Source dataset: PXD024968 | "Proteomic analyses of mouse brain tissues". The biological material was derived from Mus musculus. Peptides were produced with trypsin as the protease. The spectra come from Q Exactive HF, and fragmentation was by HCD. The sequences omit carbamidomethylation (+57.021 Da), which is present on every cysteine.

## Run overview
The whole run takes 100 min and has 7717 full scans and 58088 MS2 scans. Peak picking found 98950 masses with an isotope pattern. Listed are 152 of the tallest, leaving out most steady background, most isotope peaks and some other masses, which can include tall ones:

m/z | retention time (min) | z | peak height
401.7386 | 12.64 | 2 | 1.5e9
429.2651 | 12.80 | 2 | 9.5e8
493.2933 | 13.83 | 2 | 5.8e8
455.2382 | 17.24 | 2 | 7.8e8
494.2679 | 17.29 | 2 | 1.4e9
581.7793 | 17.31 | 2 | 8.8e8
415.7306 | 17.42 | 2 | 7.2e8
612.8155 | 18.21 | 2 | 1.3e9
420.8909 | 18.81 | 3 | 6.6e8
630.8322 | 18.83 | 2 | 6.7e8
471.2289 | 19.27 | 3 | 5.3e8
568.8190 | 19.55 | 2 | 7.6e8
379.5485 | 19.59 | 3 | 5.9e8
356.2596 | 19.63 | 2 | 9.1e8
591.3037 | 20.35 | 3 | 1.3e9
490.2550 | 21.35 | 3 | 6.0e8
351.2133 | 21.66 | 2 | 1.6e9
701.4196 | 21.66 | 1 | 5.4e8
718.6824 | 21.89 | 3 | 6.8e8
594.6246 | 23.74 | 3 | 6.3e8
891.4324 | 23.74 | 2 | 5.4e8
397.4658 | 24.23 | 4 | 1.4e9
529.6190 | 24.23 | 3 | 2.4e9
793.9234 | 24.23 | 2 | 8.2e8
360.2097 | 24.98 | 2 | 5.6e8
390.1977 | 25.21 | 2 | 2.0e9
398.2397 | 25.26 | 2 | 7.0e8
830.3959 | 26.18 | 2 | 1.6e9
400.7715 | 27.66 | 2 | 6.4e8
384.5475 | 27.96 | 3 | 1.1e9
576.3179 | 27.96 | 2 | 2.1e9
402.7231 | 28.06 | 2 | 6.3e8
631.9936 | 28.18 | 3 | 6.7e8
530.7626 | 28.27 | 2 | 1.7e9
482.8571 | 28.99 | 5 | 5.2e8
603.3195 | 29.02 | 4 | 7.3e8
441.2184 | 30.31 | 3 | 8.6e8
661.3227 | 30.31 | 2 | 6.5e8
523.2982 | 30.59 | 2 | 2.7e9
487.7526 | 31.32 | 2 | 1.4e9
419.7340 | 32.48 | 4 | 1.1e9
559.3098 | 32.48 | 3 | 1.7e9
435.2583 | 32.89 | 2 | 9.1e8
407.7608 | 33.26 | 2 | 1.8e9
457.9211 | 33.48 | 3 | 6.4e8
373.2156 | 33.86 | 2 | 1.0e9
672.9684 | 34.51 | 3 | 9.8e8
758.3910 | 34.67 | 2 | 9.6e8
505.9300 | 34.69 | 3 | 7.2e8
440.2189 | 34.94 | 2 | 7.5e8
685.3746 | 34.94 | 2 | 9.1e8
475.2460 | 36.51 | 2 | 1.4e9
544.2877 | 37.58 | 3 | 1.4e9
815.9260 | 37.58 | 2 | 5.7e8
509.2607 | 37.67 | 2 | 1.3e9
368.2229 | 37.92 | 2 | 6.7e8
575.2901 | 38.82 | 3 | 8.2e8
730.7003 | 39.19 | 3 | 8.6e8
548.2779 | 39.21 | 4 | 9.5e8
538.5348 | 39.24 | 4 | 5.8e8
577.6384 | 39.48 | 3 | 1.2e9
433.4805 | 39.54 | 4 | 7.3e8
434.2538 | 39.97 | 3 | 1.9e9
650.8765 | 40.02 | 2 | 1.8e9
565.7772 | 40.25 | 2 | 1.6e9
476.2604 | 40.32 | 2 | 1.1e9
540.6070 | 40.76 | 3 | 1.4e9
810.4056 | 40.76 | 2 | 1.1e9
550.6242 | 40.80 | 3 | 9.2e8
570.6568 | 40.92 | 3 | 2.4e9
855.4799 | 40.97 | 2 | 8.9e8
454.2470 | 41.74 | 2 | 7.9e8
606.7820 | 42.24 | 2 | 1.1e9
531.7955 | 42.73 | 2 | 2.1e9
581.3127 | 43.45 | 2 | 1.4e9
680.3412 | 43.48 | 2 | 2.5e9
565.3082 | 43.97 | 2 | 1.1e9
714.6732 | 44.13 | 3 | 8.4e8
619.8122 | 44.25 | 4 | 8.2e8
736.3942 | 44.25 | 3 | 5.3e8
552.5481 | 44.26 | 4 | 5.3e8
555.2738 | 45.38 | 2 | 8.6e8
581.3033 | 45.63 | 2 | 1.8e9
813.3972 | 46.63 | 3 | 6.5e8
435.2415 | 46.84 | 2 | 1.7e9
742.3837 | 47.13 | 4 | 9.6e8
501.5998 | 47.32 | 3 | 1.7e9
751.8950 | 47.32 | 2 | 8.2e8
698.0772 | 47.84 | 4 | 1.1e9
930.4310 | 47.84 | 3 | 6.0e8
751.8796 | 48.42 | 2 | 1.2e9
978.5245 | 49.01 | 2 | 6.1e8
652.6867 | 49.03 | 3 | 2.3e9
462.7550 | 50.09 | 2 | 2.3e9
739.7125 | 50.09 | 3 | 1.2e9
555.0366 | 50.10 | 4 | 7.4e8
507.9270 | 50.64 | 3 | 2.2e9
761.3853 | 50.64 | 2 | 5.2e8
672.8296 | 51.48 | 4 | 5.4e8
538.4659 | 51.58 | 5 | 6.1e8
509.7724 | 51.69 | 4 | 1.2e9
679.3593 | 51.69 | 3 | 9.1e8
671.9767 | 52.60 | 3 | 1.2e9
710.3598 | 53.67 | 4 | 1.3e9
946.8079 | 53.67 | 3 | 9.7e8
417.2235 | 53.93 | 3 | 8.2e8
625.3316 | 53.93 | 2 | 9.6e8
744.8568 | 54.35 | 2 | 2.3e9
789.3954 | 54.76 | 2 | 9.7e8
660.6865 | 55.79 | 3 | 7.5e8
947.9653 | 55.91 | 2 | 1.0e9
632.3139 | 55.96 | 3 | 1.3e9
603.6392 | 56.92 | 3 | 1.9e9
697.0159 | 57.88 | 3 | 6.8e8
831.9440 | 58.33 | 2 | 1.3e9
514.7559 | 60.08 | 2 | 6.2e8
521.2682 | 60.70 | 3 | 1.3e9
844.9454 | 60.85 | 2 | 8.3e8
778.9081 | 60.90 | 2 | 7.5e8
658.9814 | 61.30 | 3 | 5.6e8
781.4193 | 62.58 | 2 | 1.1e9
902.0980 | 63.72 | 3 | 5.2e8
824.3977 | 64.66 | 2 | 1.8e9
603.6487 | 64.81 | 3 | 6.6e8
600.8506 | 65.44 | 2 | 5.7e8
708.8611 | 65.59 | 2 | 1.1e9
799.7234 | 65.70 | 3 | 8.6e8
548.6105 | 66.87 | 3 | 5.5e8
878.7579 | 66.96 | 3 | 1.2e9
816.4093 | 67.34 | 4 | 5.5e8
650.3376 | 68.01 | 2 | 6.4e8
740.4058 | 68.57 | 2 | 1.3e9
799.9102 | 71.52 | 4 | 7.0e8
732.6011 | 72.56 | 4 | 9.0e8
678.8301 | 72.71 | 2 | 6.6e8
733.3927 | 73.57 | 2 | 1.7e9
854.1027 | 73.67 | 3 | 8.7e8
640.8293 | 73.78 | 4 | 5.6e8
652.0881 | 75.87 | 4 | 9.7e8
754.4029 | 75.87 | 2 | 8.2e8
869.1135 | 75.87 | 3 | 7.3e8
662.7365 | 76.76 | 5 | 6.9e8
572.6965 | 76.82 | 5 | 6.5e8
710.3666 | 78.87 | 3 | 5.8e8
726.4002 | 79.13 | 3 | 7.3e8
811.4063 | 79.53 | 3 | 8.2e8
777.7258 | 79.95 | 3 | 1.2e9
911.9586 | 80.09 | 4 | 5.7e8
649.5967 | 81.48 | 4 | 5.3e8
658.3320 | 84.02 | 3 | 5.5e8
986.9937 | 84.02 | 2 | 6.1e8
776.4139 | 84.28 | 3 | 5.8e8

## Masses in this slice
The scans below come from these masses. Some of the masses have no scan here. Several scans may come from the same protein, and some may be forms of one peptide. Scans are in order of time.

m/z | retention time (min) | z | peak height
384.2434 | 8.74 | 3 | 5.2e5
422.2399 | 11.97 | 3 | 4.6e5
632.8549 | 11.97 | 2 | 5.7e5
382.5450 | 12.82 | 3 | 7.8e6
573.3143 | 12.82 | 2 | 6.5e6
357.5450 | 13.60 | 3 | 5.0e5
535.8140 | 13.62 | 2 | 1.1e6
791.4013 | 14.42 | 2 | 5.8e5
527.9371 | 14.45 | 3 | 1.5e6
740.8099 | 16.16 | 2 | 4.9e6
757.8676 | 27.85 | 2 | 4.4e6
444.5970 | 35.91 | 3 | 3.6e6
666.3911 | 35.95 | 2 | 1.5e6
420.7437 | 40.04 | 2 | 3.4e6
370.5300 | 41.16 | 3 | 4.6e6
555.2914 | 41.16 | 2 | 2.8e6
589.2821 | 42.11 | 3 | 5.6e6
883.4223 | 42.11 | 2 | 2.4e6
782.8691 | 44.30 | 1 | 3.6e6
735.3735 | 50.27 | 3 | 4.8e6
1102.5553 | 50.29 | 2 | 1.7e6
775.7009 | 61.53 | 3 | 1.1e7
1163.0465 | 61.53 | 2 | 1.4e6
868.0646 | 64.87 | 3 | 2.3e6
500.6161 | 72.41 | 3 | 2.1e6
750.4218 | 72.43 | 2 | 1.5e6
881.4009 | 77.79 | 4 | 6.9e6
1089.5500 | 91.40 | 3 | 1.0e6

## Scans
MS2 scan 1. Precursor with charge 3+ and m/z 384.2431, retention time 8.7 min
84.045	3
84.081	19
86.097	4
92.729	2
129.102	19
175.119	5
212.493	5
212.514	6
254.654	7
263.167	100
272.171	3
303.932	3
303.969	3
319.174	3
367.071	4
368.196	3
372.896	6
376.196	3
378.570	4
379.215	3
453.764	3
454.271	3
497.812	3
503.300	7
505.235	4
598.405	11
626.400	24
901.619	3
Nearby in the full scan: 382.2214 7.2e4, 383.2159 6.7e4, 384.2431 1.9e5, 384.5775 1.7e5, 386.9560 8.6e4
Candidate: KVIREPRPR
Confidence: 85%
Alternative assignments: another sequence or form (15%)
From: Fatty acid synthase (Fasn, P19096)
Fragment matches: 175.119 -> y1 | 272.171 -> y2 | 263.167 -> y4^2 | 626.400 -> b5 | 254.654 -> y4-NH3^2 | 319.174 -> y5-NH3^2 | 453.764 -> y7-NH3^2 | 503.300 -> y8-NH3^2 | 598.405 -> a5 | 378.570 -> parent-NH3^3 | 84.045 -> immonium E-H2O | 84.081 -> immonium K-NH3 | 86.097 -> immonium L/I

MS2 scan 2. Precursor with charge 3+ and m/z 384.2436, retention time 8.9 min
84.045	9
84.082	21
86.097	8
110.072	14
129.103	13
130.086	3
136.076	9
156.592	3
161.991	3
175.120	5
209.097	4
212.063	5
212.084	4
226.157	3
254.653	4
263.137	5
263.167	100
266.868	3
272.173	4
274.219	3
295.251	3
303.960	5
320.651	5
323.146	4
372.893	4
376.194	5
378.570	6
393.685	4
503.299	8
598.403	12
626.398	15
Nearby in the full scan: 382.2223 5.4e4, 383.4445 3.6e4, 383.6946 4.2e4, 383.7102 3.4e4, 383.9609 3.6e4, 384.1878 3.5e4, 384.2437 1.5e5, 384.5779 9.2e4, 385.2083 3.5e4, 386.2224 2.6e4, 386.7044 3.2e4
The same precursor as scan 1 and at about the same time. The peaks in common include scan 1's b5, y1, y2 and y4^2.
Candidate: KVIREPRPR
Confidence: 90%
Alternative assignments: none close
From: Fatty acid synthase (Fasn, P19096)
Fragment matches: 175.120 -> y1 | 272.173 -> y2 | 263.167 -> y4^2 | 626.398 -> b5 | 254.653 -> y4-NH3^2 | 503.299 -> y8-NH3^2 | 598.403 -> a5 | 378.570 -> parent-NH3^3 | 84.045 -> immonium E-H2O | 84.082 -> immonium K-NH3 | 86.097 -> immonium L/I

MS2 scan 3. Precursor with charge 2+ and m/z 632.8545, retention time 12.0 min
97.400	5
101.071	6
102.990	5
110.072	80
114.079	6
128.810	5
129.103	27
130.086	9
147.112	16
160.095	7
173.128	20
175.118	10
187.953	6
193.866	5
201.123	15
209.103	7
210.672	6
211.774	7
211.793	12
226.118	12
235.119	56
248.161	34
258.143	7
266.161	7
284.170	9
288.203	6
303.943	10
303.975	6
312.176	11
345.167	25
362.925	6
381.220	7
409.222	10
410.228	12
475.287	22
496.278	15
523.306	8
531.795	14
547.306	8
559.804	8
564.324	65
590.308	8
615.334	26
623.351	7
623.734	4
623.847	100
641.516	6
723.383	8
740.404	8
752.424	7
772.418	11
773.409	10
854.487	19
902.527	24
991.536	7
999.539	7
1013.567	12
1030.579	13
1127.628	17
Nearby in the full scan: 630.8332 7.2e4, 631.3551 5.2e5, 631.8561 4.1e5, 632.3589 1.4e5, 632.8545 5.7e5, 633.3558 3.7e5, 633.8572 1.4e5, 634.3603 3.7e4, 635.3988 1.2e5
Candidate: HPQALKDVQTK
Confidence: 99%
Alternative assignments: none close
From: Fatty acid synthase (Fasn, P19096)
Fragment matches: 147.112 -> y1 | 248.161 -> y2 | 475.287 -> y4 | 590.308 -> y5 | 902.527 -> y8 | 1030.579 -> y9 | 1127.628 -> y10 | 564.324 -> y10^2 | 235.119 -> b2 | 547.306 -> b5 | 559.804 -> b10^2 | 129.103 -> y1-H2O | 130.086 -> y1-NH3 | 1013.567 -> y9-NH3 | 345.167 -> b3-H2O | 772.418 -> b7-H2O | 999.539 -> b9-H2O | 623.847 -> parent-H2O^2 | 226.118 -> internal PQ | 101.071 -> immonium Q | 110.072 -> immonium H

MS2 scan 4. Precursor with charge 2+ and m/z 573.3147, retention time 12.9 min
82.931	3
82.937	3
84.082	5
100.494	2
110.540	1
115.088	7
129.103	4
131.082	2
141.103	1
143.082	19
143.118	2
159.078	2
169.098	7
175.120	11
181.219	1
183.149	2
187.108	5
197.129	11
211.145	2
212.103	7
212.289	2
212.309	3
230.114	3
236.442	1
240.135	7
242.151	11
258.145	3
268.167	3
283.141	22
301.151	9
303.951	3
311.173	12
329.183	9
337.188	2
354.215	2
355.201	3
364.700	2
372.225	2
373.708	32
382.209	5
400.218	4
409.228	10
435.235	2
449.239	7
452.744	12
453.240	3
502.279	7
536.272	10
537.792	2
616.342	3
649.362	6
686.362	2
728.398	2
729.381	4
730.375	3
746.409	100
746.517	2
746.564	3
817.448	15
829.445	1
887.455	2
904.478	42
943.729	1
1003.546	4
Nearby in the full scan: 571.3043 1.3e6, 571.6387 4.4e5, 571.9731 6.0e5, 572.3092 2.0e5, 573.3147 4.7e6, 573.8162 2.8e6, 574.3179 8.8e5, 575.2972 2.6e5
Candidate: AAVSAPLSHHR
Confidence: 99%
Alternative assignments: none close
From: Histidine rich calcium binding protein (Hrc, G5E8J6)
Fragment matches: 175.120 -> y1 | 449.239 -> y3 | 536.272 -> y4 | 649.362 -> y5 | 746.409 -> y6 | 373.708 -> y6^2 | 817.448 -> y7 | 409.228 -> y7^2 | 904.478 -> y8 | 452.744 -> y8^2 | 1003.546 -> y9 | 502.279 -> y9^2 | 537.792 -> y10^2 | 143.082 -> b2 | 242.151 -> b3 | 329.183 -> b4 | 400.218 -> b5 | 728.398 -> y6-H2O | 729.381 -> y6-NH3 | 364.700 -> y6-H2O^2 | 887.455 -> y8-NH3 | 311.173 -> b4-H2O | 382.209 -> b5-H2O | 115.088 -> a2 | 372.225 -> a5 | 131.082 -> internal SA-CO | 141.103 -> internal AP-CO | 159.078 -> internal SA | 169.098 -> internal AP | 183.149 -> internal PL-CO | 187.108 -> internal VS | 211.145 -> internal PL | 240.135 -> internal AVS-H2O | 258.145 -> internal AVS | 355.201 -> internal VSAP | 435.235 -> internal PLSH

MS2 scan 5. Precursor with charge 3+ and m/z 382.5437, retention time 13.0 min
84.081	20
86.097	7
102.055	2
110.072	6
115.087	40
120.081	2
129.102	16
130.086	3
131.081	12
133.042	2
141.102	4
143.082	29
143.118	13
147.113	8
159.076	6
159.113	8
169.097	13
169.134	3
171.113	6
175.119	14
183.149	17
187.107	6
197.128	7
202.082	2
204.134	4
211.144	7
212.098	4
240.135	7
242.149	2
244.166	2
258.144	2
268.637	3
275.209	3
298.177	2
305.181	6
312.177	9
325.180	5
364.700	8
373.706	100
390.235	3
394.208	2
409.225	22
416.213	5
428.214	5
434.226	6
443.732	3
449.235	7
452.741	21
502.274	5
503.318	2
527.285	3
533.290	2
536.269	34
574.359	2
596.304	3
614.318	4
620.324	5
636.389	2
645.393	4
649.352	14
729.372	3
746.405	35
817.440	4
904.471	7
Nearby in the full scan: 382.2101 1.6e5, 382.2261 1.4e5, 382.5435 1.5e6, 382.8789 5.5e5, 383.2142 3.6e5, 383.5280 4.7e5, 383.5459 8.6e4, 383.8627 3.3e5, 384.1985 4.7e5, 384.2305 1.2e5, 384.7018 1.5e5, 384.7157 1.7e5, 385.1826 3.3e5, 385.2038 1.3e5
Same neutral mass as scan 4, at another charge and at about the same time. Recurring here: scan 4's y5, y6, y6^2, y7, y7^2, y8, y8^2 and y9^2.
Candidate: AAVSAPLSHHR
Confidence: 99%
Alternative assignments: none close
From: Histidine rich calcium binding protein (Hrc, G5E8J6)
Fragment matches: 175.119 -> y1 | 312.177 -> y2 | 449.235 -> y3 | 536.269 -> y4 | 268.637 -> y4^2 | 649.352 -> y5 | 325.180 -> y5^2 | 746.405 -> y6 | 373.706 -> y6^2 | 817.440 -> y7 | 409.225 -> y7^2 | 904.471 -> y8 | 452.741 -> y8^2 | 502.274 -> y9^2 | 143.082 -> b2 | 242.149 -> b3 | 729.372 -> y6-NH3 | 364.700 -> y6-H2O^2 | 443.732 -> y8-H2O^2 | 115.087 -> a2 | 131.081 -> internal SA-CO | 141.102 -> internal AP-CO | 143.118 -> internal AV-CO | 159.076 -> internal SA | 159.113 -> internal VS-CO | 169.097 -> internal AP | 171.113 -> internal AV | 183.149 -> internal PL-CO | 187.107 -> internal VS | 211.144 -> internal PL | 240.135 -> internal AVS-H2O | 258.144 -> internal AVS | 298.177 -> internal PLS | 86.097 -> immonium L/I | 110.072 -> immonium H

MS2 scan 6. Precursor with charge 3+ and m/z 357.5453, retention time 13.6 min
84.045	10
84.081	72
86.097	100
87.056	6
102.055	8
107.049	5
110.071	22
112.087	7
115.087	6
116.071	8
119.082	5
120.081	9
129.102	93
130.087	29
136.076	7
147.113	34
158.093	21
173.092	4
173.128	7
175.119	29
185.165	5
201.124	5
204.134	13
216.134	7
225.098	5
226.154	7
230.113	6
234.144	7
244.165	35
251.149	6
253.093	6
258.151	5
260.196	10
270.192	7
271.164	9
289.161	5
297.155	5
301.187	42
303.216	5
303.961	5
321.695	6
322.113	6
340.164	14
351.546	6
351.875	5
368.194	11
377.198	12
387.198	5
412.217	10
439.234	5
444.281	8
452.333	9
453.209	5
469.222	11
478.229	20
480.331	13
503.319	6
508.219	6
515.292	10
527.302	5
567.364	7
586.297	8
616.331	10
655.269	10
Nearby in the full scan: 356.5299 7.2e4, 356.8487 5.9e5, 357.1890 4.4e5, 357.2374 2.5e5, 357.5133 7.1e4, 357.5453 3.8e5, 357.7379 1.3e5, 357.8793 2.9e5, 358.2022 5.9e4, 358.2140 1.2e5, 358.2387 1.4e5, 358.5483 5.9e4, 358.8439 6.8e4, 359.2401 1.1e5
Candidate: AKTQPTSLPK
Confidence: 99%
Alternative assignments: none close
From: Microtubule-associated protein (Map4, A0A0G2JFH2)
Fragment matches: 147.113 -> y1 | 244.165 -> y2 | 444.281 -> y4 | 321.695 -> y6^2 | 301.187 -> b3 | 129.102 -> y1-H2O | 130.087 -> y1-NH3 | 226.154 -> y2-H2O | 412.217 -> b4-NH3 | 84.045 -> immonium Q-NH3 | 84.081 -> immonium K-NH3 | 86.097 -> immonium L/I

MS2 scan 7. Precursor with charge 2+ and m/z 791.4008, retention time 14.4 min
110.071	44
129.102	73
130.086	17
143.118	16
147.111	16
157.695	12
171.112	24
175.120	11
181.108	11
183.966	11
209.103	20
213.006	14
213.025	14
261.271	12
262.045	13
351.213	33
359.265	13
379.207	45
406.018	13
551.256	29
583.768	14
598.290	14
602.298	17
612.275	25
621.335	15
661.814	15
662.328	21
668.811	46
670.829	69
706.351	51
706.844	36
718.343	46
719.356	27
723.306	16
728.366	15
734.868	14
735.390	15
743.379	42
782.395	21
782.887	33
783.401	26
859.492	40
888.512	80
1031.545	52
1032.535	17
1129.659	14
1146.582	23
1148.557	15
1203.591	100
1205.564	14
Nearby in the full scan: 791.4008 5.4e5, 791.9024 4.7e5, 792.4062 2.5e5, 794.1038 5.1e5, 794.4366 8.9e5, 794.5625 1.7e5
Candidate: AVAHGDGDTQRDLVK
Confidence: 99%
Alternative assignments: none close
From: Fatty acid synthase (Fasn, P19096)
Fragment matches: 147.111 -> y1 | 359.265 -> y3 | 859.492 -> y7 | 1031.545 -> y9 | 1146.582 -> y10 | 1203.591 -> y11 | 602.298 -> y11^2 | 670.829 -> y12^2 | 706.351 -> y13^2 | 171.112 -> b2 | 379.207 -> b4 | 551.256 -> b6 | 723.306 -> b8 | 612.275 -> b12^2 | 668.811 -> b13^2 | 718.343 -> b14^2 | 129.102 -> y1-H2O | 130.086 -> y1-NH3 | 661.814 -> y12-H2O^2 | 662.328 -> y12-NH3^2 | 143.118 -> a2 | 351.213 -> a4 | 782.395 -> parent-H2O^2 | 782.887 -> parent-NH3^2 | 181.108 -> internal AH-CO | 209.103 -> internal AH | 110.071 -> immonium H

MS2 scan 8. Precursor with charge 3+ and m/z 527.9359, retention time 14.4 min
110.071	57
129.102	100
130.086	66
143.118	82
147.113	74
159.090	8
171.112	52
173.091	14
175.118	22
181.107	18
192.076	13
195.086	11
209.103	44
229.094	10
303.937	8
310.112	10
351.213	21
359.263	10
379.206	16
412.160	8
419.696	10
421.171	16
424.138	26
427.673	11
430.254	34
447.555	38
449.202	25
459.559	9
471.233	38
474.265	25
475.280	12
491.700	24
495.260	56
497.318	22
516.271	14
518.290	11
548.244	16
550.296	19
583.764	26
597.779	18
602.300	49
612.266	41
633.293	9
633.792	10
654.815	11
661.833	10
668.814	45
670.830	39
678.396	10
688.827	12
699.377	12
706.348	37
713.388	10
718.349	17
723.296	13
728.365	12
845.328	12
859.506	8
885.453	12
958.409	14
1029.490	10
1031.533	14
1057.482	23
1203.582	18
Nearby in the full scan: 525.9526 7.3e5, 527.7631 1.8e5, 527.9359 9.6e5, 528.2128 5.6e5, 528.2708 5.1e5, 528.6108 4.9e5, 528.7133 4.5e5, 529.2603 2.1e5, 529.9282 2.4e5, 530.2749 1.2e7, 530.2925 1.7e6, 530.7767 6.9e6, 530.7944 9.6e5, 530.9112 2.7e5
The same neutral mass as scan 7, at another charge and at about the same time. Shared peaks include that scan's y1, y3, y7, y9, y11, y11^2, y12^2 and y13^2.
Candidate: AVAHGDGDTQRDLVK
Confidence: 99%
Alternative assignments: none close
From: Fatty acid synthase (Fasn, P19096)
Fragment matches: 147.113 -> y1 | 359.263 -> y3 | 859.506 -> y7 | 430.254 -> y7^2 | 1031.533 -> y9 | 516.271 -> y9^2 | 1203.582 -> y11 | 602.300 -> y11^2 | 670.830 -> y12^2 | 447.555 -> y12^3 | 706.348 -> y13^2 | 471.233 -> y13^3 | 171.112 -> b2 | 379.206 -> b4 | 723.296 -> b8 | 612.266 -> b12^2 | 668.814 -> b13^2 | 718.349 -> b14^2 | 129.102 -> y1-H2O | 130.086 -> y1-NH3 | 661.833 -> y12-H2O^2 | 143.118 -> a2 | 351.213 -> a4 | 181.107 -> internal AH-CO | 195.086 -> internal HG | 209.103 -> internal AH | 310.112 -> internal HGD | 110.071 -> immonium H

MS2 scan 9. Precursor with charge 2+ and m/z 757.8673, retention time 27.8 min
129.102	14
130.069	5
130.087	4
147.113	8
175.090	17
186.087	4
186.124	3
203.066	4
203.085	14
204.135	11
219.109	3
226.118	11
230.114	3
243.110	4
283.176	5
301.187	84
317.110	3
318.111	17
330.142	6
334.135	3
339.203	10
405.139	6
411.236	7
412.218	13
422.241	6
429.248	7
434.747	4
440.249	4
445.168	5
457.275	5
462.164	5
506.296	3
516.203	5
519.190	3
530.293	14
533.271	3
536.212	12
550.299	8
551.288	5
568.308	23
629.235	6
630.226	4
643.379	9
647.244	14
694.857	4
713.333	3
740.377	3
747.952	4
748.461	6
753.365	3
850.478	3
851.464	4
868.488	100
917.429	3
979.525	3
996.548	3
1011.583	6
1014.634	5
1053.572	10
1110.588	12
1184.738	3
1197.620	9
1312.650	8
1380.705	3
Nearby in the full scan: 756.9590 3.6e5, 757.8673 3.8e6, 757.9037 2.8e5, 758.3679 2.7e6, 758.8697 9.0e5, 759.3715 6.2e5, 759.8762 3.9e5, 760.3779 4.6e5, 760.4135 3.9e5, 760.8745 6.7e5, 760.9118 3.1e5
Candidate: MADSGGQPQLTQPGK
Confidence: 99%
Alternative assignments: none close
From: Protein NDRG2 (Ndrg2, Q9QYG0)
Fragment matches: 147.113 -> y1 | 204.135 -> y2 | 301.187 -> y3 | 429.248 -> y4 | 530.293 -> y5 | 643.379 -> y6 | 868.488 -> y8 | 434.747 -> y8^2 | 996.548 -> y9 | 1053.572 -> y10 | 1110.588 -> y11 | 1197.620 -> y12 | 1312.650 -> y13 | 203.085 -> b2 | 318.111 -> b3 | 405.139 -> b4 | 462.164 -> b5 | 519.190 -> b6 | 647.244 -> b7 | 129.102 -> y1-H2O | 130.087 -> y1-NH3 | 186.124 -> y2-H2O | 283.176 -> y3-H2O | 411.236 -> y4-H2O | 412.218 -> y4-NH3 | 850.478 -> y8-H2O | 851.464 -> y8-NH3 | 979.525 -> y9-NH3 | 629.235 -> b7-H2O | 175.090 -> a2 | 186.087 -> internal GQ | 203.066 -> internal DS | 226.118 -> internal QP | 230.114 -> internal TQ | 243.110 -> internal GGQ | 317.110 -> internal DSGG | 330.142 -> internal SGGQ | 339.203 -> internal PQL | 440.249 -> internal PQLT | 568.308 -> internal PQLTQ

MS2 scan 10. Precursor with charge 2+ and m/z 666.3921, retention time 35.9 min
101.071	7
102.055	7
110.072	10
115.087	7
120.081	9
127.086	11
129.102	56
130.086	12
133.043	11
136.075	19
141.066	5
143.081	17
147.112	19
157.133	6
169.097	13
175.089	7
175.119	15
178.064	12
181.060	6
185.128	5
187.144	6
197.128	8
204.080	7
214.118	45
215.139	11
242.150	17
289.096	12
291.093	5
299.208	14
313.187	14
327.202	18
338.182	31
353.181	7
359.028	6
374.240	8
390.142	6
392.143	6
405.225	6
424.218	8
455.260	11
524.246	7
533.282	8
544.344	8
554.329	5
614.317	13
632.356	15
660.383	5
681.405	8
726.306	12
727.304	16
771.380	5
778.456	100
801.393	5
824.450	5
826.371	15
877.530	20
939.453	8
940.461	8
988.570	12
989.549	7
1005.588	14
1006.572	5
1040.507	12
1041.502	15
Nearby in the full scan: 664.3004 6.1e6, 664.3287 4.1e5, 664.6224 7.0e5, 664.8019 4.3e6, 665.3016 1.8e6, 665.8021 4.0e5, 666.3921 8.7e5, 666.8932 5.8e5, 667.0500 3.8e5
Candidate: AAALQVPHAVGAVK
Confidence: 99%
Alternative assignments: none close
From: Microtubule-associated protein (Map4, A0A0G2JFH2)
Fragment matches: 147.112 -> y1 | 374.240 -> y4 | 544.344 -> y6 | 681.405 -> y7 | 778.456 -> y8 | 877.530 -> y9 | 1005.588 -> y10 | 143.081 -> b2 | 214.118 -> b3 | 327.202 -> b4 | 455.260 -> b5 | 554.329 -> b6 | 129.102 -> y1-H2O | 130.086 -> y1-NH3 | 299.208 -> y3-H2O | 115.087 -> a2 | 313.187 -> internal ALQ | 405.225 -> internal VPHA | 533.282 -> internal PHAVGA | 101.071 -> immonium Q | 110.072 -> immonium H

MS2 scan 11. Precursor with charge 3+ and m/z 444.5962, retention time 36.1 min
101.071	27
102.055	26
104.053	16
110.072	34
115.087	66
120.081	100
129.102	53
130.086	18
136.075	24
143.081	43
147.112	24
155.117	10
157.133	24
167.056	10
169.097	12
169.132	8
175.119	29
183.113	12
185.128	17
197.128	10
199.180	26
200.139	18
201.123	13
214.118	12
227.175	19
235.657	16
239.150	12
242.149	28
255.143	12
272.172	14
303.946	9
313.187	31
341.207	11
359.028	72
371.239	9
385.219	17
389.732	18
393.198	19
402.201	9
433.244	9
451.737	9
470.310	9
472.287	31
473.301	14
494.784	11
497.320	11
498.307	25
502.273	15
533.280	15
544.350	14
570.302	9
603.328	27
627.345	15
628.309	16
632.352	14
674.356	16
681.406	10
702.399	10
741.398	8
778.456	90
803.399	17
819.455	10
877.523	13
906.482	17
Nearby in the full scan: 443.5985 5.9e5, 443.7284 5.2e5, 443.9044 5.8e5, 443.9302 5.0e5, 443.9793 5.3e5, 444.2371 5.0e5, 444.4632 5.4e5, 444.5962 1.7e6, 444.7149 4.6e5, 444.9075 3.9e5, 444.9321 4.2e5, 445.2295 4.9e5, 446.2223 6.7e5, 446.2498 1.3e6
Same neutral mass as scan 10, in a different charge state and at about the same time. Shared peaks include scan 10's b2, b3, y1, y6, y7, y8 and y9.
Candidate: AAALQVPHAVGAVK
Confidence: 99%
Alternative assignments: none close
From: Microtubule-associated protein (Map4, A0A0G2JFH2)
Fragment matches: 147.112 -> y1 | 473.301 -> y5 | 544.350 -> y6 | 681.406 -> y7 | 341.207 -> y7^2 | 778.456 -> y8 | 389.732 -> y8^2 | 877.523 -> y9 | 143.081 -> b2 | 214.118 -> b3 | 129.102 -> y1-H2O | 130.086 -> y1-NH3 | 494.784 -> y10-NH3^2 | 115.087 -> a2 | 313.187 -> internal ALQ | 533.280 -> internal PHAVGA | 101.071 -> immonium Q | 110.072 -> immonium H

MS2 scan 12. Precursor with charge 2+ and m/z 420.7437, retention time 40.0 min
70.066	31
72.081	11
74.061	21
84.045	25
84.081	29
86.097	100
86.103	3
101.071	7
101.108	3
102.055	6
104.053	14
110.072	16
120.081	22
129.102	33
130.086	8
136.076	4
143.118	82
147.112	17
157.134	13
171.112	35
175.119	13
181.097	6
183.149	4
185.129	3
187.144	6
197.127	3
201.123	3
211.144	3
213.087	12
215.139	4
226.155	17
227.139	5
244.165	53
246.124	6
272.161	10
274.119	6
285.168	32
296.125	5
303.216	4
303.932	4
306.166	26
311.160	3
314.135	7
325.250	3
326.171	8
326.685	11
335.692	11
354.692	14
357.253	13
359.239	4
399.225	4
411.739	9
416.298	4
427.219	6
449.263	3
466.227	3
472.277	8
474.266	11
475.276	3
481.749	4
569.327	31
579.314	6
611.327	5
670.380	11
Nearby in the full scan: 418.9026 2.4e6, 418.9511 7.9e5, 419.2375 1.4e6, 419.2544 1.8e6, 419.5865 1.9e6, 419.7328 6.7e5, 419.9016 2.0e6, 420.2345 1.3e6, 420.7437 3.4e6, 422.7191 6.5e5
Candidate: GLTPDLPK
Confidence: 99%
Alternative assignments: none close
From: Microtubule-associated protein (Map4, A0A0G2JFH2)
Fragment matches: 147.112 -> y1 | 244.165 -> y2 | 357.253 -> y3 | 472.277 -> y4 | 569.327 -> y5 | 285.168 -> y5^2 | 670.380 -> y6 | 335.692 -> y6^2 | 171.112 -> b2 | 272.161 -> b3 | 129.102 -> y1-H2O | 130.086 -> y1-NH3 | 226.155 -> y2-H2O | 227.139 -> y2-NH3 | 326.685 -> y6-H2O^2 | 466.227 -> b5-H2O | 579.314 -> b6-H2O | 143.118 -> a2 | 411.739 -> parent-H2O^2 | 183.149 -> internal LP-CO | 187.144 -> internal LT-CO | 197.127 -> internal LT-H2O | 211.144 -> internal LP | 213.087 -> internal PD | 215.139 -> internal LT | 296.125 -> internal TPD-H2O | 314.135 -> internal TPD | 326.171 -> internal PDL | 427.219 -> internal LTPD | 70.066 -> immonium P | 74.061 -> immonium T | 84.081 -> immonium K-NH3 | 86.097 -> immonium L/I | 101.108 -> immonium K

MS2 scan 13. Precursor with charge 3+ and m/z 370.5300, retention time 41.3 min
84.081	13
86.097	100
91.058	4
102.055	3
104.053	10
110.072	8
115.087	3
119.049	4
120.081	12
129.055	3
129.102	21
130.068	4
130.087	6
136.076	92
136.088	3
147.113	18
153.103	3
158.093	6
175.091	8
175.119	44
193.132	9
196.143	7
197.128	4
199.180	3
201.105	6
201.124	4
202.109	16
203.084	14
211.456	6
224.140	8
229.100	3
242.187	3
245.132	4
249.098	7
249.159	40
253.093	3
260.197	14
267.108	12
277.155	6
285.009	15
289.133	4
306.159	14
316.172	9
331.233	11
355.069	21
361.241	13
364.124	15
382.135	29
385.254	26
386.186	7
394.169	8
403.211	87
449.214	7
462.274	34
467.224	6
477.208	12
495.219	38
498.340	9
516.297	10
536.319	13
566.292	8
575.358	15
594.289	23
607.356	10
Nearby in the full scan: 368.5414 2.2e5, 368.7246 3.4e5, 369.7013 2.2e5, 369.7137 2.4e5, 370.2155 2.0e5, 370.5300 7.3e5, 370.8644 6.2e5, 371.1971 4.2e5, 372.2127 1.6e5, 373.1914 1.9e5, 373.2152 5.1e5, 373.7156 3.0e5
Candidate: EHDLVLPMR
Confidence: 99%
Alternative assignments: none close
From: Fatty acid synthase (Fasn, P19096)
Fragment matches: 175.119 -> y1 | 306.159 -> y2 | 403.211 -> y3 | 202.109 -> y3^2 | 516.297 -> y4 | 267.108 -> b2 | 382.135 -> b3 | 495.219 -> b4 | 594.289 -> b5 | 158.093 -> y1-NH3 | 289.133 -> y2-NH3 | 386.186 -> y3-NH3 | 249.098 -> b2-H2O | 364.124 -> b3-H2O | 477.208 -> b4-H2O | 102.055 -> a1 | 467.224 -> a4 | 566.292 -> a5 | 201.105 -> internal PM-CO | 229.100 -> internal PM | 253.093 -> internal HD | 86.097 -> immonium L/I | 104.053 -> immonium M | 110.072 -> immonium H

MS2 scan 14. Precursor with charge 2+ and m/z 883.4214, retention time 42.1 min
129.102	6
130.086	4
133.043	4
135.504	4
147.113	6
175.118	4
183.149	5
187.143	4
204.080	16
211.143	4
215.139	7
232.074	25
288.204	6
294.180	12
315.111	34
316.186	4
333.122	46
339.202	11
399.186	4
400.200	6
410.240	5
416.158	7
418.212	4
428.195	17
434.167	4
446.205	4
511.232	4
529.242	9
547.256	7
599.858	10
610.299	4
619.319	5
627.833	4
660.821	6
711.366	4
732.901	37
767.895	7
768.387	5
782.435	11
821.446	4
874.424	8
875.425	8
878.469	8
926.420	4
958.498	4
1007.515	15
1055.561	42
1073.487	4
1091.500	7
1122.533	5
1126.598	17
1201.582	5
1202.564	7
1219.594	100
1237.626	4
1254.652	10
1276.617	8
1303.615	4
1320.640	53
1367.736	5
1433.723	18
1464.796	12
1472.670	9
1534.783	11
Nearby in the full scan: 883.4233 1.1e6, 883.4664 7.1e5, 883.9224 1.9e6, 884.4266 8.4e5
Candidate: CATITPDEARVEEFK
Confidence: 99%
Alternative assignments: none close
From: Isocitrate dehydrogenase [NADP], mitochondrial (Idh2, P54071)
Fragment matches: 147.113 -> y1 | 294.180 -> y2 | 878.469 -> y7 | 1007.515 -> y8 | 1122.533 -> y9 | 1219.594 -> y10 | 610.299 -> y10^2 | 1320.640 -> y11 | 660.821 -> y11^2 | 1433.723 -> y12 | 1534.783 -> y13 | 767.895 -> y13^2 | 232.074 -> b2 | 333.122 -> b3 | 446.205 -> b4 | 547.256 -> b5 | 1472.670 -> b13 | 129.102 -> y1-H2O | 130.086 -> y1-NH3 | 1201.582 -> y10-H2O | 1202.564 -> y10-NH3 | 1303.615 -> y11-NH3 | 315.111 -> b3-H2O | 428.195 -> b4-H2O | 529.242 -> b5-H2O | 133.043 -> a1 | 204.080 -> a2 | 418.212 -> a4 | 874.424 -> parent-H2O^2 | 187.143 -> internal TI-CO | 215.139 -> internal TI | 316.186 -> internal TIT
Probable co-eluting peptide: SDVPIQAPHFKEELR (2+, m/z 883.46): 175.118 -> y1 | 288.204 -> y2 | 399.186 -> b4 | 711.366 -> b7 | 821.446 -> y6 | 1055.561 -> y8 | 1126.598 -> y9 | 1254.652 -> y10 | 1367.736 -> y11 | 1464.796 -> y12

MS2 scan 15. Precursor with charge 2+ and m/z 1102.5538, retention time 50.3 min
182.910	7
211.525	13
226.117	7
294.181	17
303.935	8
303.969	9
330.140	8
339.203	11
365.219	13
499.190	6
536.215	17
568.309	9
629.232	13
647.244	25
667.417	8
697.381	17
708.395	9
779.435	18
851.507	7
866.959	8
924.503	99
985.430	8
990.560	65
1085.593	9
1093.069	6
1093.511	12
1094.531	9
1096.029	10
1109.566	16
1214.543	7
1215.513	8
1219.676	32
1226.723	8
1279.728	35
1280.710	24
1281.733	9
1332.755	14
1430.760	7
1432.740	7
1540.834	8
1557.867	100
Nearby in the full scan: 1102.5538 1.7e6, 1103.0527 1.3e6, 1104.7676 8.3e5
Relative to scan 9, the neutral mass is about 689.37 Da heavier. The peaks in common include scan 9's b7. Shifted by that mass, divided by the ion's charge: scan 9's y3 to 990.560 (y9 here), y5 to 1219.676 (y11 here), y6 to 1332.755 (y12 here), y8 to 1557.867 (y14 here), y8^2 to 779.435 (y14^2 here).
Candidate: MADSGGQPQLTQPGKLTEAFK
Confidence: 90%
Alternative assignments: none close
From: Protein NDRG2 (Ndrg2, Q9QYG0)
Fragment matches: 294.181 -> y2 | 365.219 -> y3 | 708.395 -> y6 | 990.560 -> y9 | 1219.676 -> y11 | 1332.755 -> y12 | 1557.867 -> y14 | 779.435 -> y14^2 | 647.244 -> b7 | 985.430 -> b10 | 1214.543 -> b12 | 1540.834 -> y14-NH3 | 629.232 -> b7-H2O | 226.117 -> internal QP | 330.140 -> internal SGGQ | 339.203 -> internal PQL | 568.309 -> internal PQLTQ

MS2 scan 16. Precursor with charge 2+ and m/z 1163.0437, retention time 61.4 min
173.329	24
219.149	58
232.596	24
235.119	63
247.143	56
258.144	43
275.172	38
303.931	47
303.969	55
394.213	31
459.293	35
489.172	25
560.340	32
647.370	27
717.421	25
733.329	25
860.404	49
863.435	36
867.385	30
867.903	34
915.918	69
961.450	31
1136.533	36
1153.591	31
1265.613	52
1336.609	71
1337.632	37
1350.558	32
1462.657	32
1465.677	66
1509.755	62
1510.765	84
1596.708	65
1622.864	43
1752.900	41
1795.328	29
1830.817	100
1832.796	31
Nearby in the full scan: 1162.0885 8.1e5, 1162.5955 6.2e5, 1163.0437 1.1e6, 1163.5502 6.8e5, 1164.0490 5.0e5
Candidate: FVFTPHMEAECLSESTALQK
Confidence: 99%
Alternative assignments: none close
From: Fatty acid synthase (Fasn, P19096)
Fragment matches: 275.172 -> y2 | 459.293 -> y4 | 560.340 -> y5 | 647.370 -> y6 | 863.435 -> y8 | 1265.613 -> y11 | 1465.677 -> y13 | 1596.708 -> y14 | 867.385 -> y15^2 | 1830.817 -> y16 | 915.918 -> y16^2 | 247.143 -> b2 | 394.213 -> b3 | 860.404 -> b7 | 1462.657 -> b12 | 258.144 -> y2-NH3 | 219.149 -> a2 | 235.119 -> internal PH

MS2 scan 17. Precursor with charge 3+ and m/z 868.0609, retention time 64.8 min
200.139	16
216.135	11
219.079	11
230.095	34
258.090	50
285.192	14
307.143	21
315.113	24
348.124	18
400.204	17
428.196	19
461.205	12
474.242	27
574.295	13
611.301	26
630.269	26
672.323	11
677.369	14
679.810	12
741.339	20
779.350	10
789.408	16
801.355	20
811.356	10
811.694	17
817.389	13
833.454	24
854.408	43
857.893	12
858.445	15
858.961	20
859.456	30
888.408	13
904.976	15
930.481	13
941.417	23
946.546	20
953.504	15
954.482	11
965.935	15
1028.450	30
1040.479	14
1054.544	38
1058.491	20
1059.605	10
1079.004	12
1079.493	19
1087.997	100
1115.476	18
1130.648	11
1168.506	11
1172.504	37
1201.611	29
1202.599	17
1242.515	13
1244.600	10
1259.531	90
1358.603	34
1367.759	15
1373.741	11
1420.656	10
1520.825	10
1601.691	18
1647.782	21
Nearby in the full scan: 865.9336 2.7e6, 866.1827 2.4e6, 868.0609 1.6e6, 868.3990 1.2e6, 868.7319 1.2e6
Candidate: LGPCPFSELGWVSGSSSGGEHGNQR
Confidence: 99%
Alternative assignments: none close
From: Microtubule-associated protein (Map4, A0A0G2JFH2)
Fragment matches: 474.242 -> y4 | 611.301 -> y5 | 941.417 -> y9 | 1028.450 -> y10 | 1115.476 -> y11 | 1172.504 -> y12 | 1259.531 -> y13 | 630.269 -> y13^2 | 1358.603 -> y14 | 679.810 -> y14^2 | 1601.691 -> y16 | 801.355 -> y16^2 | 857.893 -> y17^2 | 965.935 -> y19^2 | 1087.997 -> y21^2 | 811.356 -> y23^3 | 428.196 -> b4 | 672.323 -> b6 | 1058.491 -> b10 | 779.350 -> y7-H2O | 1242.515 -> y13-NH3 | 1079.004 -> y21-H2O^2 | 1079.493 -> y21-NH3^2 | 741.339 -> b7-H2O | 1040.479 -> b10-H2O | 400.204 -> a4 | 230.095 -> internal PC-CO | 258.090 -> internal PC | 315.113 -> internal GPC | 461.205 -> internal PFSE | 811.694 -> y23^3 13C
Probable co-eluting peptide: SMEWFTVIEHYHR (2+, m/z 867.91): 219.079 -> b2 | 348.124 -> b3 | 1054.544 -> y8 | 1201.611 -> y9 | 1647.782 -> y12

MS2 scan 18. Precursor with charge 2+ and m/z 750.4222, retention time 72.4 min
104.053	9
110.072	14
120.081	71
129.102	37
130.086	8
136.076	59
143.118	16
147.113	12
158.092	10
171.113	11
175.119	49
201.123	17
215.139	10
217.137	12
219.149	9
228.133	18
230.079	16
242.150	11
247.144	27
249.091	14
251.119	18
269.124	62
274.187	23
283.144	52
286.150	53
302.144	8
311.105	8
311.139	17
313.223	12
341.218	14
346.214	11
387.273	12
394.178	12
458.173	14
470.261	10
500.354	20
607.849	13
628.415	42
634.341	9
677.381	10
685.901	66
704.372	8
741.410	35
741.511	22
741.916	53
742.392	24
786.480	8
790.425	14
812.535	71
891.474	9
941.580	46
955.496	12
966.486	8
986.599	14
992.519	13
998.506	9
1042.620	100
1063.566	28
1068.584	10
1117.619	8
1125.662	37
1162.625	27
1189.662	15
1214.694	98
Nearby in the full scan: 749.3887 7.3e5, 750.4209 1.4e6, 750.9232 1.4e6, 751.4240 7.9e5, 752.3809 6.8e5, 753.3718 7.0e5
Candidate: ERPMSLLQLLGSR
Confidence: 99%
Alternative assignments: none close
From: Solute carrier family 2, facilitated glucose transporter member 4 (Slc2a4, P14142)
Fragment matches: 175.119 -> y1 | 786.480 -> y7 | 986.599 -> y9 | 1214.694 -> y11 | 607.849 -> y11^2 | 685.901 -> y12^2 | 286.150 -> b2 | 955.496 -> b8 | 1068.584 -> b9 | 158.092 -> y1-NH3 | 302.144 -> y3-NH3 | 677.381 -> y12-NH3^2 | 269.124 -> b2-NH3 | 741.410 -> parent-H2O^2 | 741.916 -> parent-NH3^2 | 104.053 -> immonium M

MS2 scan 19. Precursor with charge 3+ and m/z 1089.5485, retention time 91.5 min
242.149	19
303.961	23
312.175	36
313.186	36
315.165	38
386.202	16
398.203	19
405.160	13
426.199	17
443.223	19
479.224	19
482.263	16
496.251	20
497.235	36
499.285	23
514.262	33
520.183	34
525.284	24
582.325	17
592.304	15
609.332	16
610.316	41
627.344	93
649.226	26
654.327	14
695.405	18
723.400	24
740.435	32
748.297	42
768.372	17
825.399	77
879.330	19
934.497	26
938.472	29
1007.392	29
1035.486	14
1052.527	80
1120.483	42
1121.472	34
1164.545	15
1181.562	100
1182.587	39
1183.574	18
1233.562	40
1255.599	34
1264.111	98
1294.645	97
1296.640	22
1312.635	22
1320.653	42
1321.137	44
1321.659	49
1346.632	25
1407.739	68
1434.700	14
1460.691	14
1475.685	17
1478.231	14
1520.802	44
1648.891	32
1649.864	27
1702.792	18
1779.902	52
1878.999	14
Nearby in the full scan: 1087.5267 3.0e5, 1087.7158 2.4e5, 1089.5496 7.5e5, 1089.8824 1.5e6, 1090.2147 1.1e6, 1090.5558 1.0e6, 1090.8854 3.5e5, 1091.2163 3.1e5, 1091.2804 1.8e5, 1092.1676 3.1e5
Candidate: ALQSNILPFCDEVMQLLLENLGNENVHR
Confidence: 99%
Alternative assignments: none close
From: Importin subunit beta-1 (Kpnb1, P70168)
Fragment matches: 312.175 -> y2 | 525.284 -> y4 | 654.327 -> y5 | 768.372 -> y6 | 825.399 -> y7 | 938.472 -> y8 | 1052.527 -> y9 | 1181.562 -> y10 | 1294.645 -> y11 | 1407.739 -> y12 | 1520.802 -> y13 | 1648.891 -> y14 | 1779.902 -> y15 | 1878.999 -> y16 | 1264.111 -> y21^2 | 1320.653 -> y22^2 | 313.186 -> b3 | 514.262 -> b5 | 627.344 -> b6 | 740.435 -> b7 | 1035.486 -> y9-NH3 | 1164.545 -> y10-NH3 | 1255.599 -> y21-NH3^2 | 496.251 -> b5-H2O | 497.235 -> b5-NH3 | 609.332 -> b6-H2O | 610.316 -> b6-NH3 | 723.400 -> b7-NH3 | 242.149 -> internal LQ | 315.165 -> internal SNI | 405.160 -> internal PFC | 443.223 -> internal LQSN | 520.183 -> internal PFCD | 649.226 -> internal PFCDE | 748.297 -> internal PFCDEV

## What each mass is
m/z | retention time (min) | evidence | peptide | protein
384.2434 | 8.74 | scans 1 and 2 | KVIREPRPR | Fasn
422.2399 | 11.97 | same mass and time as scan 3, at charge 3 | HPQALKDVQTK | Fasn
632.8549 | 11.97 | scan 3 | HPQALKDVQTK | Fasn
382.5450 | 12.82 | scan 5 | AAVSAPLSHHR | Hrc
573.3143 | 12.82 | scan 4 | AAVSAPLSHHR | Hrc
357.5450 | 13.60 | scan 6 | AKTQPTSLPK | Map4
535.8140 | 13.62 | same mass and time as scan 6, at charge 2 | AKTQPTSLPK | Map4
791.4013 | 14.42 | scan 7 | AVAHGDGDTQRDLVK | Fasn
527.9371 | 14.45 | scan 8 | AVAHGDGDTQRDLVK | Fasn
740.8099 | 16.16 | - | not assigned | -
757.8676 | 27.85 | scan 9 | MADSGGQPQLTQPGK | Ndrg2
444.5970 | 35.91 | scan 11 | AAALQVPHAVGAVK | Map4
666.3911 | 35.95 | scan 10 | AAALQVPHAVGAVK | Map4
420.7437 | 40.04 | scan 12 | GLTPDLPK | Map4
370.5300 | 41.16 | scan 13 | EHDLVLPMR | Fasn
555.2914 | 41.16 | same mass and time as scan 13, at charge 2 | EHDLVLPMR | Fasn
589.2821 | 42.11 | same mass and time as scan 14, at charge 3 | CATITPDEARVEEFK | Idh2
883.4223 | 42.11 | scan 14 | CATITPDEARVEEFK | Idh2
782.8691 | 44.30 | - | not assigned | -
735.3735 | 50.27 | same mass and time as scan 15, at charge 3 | MADSGGQPQLTQPGKLTEAFK | Ndrg2
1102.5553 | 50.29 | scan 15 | MADSGGQPQLTQPGKLTEAFK | Ndrg2
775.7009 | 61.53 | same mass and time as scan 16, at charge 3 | FVFTPHMEAECLSESTALQK | Fasn
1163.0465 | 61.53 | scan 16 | FVFTPHMEAECLSESTALQK | Fasn
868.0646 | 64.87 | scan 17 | LGPCPFSELGWVSGSSSGGEHGNQR | Map4
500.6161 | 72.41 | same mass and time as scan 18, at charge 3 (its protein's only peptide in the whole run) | ERPMSLLQLLGSR | Slc2a4 (rests on one peptide)
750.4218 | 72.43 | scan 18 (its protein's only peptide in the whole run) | ERPMSLLQLLGSR | Slc2a4 (rests on one peptide)
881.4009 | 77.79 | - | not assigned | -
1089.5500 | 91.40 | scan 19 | ALQSNILPFCDEVMQLLLENLGNENVHR | Kpnb1

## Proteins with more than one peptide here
- Scans 1, 2, 3, 7, 8, 13 and 16: 5 peptides of Fatty acid synthase (Fasn, P19096). These scans cover residues 700-708, 1118-1137, 1271-1281, 2109-2123 and 2163-2171 of its 2504 residues.
- Scans 6, 10, 11, 12 and 17: 4 peptides of Microtubule-associated protein (Map4, A0A0G2JFH2). These scans cover residues 82-106, 333-346, 1076-1083 and 1149-1158 of its 1441 residues.
- Scans 9 and 15: 2 peptides of Protein NDRG2 (Ndrg2, Q9QYG0). These scans cover residues 288-308 of its 371 residues.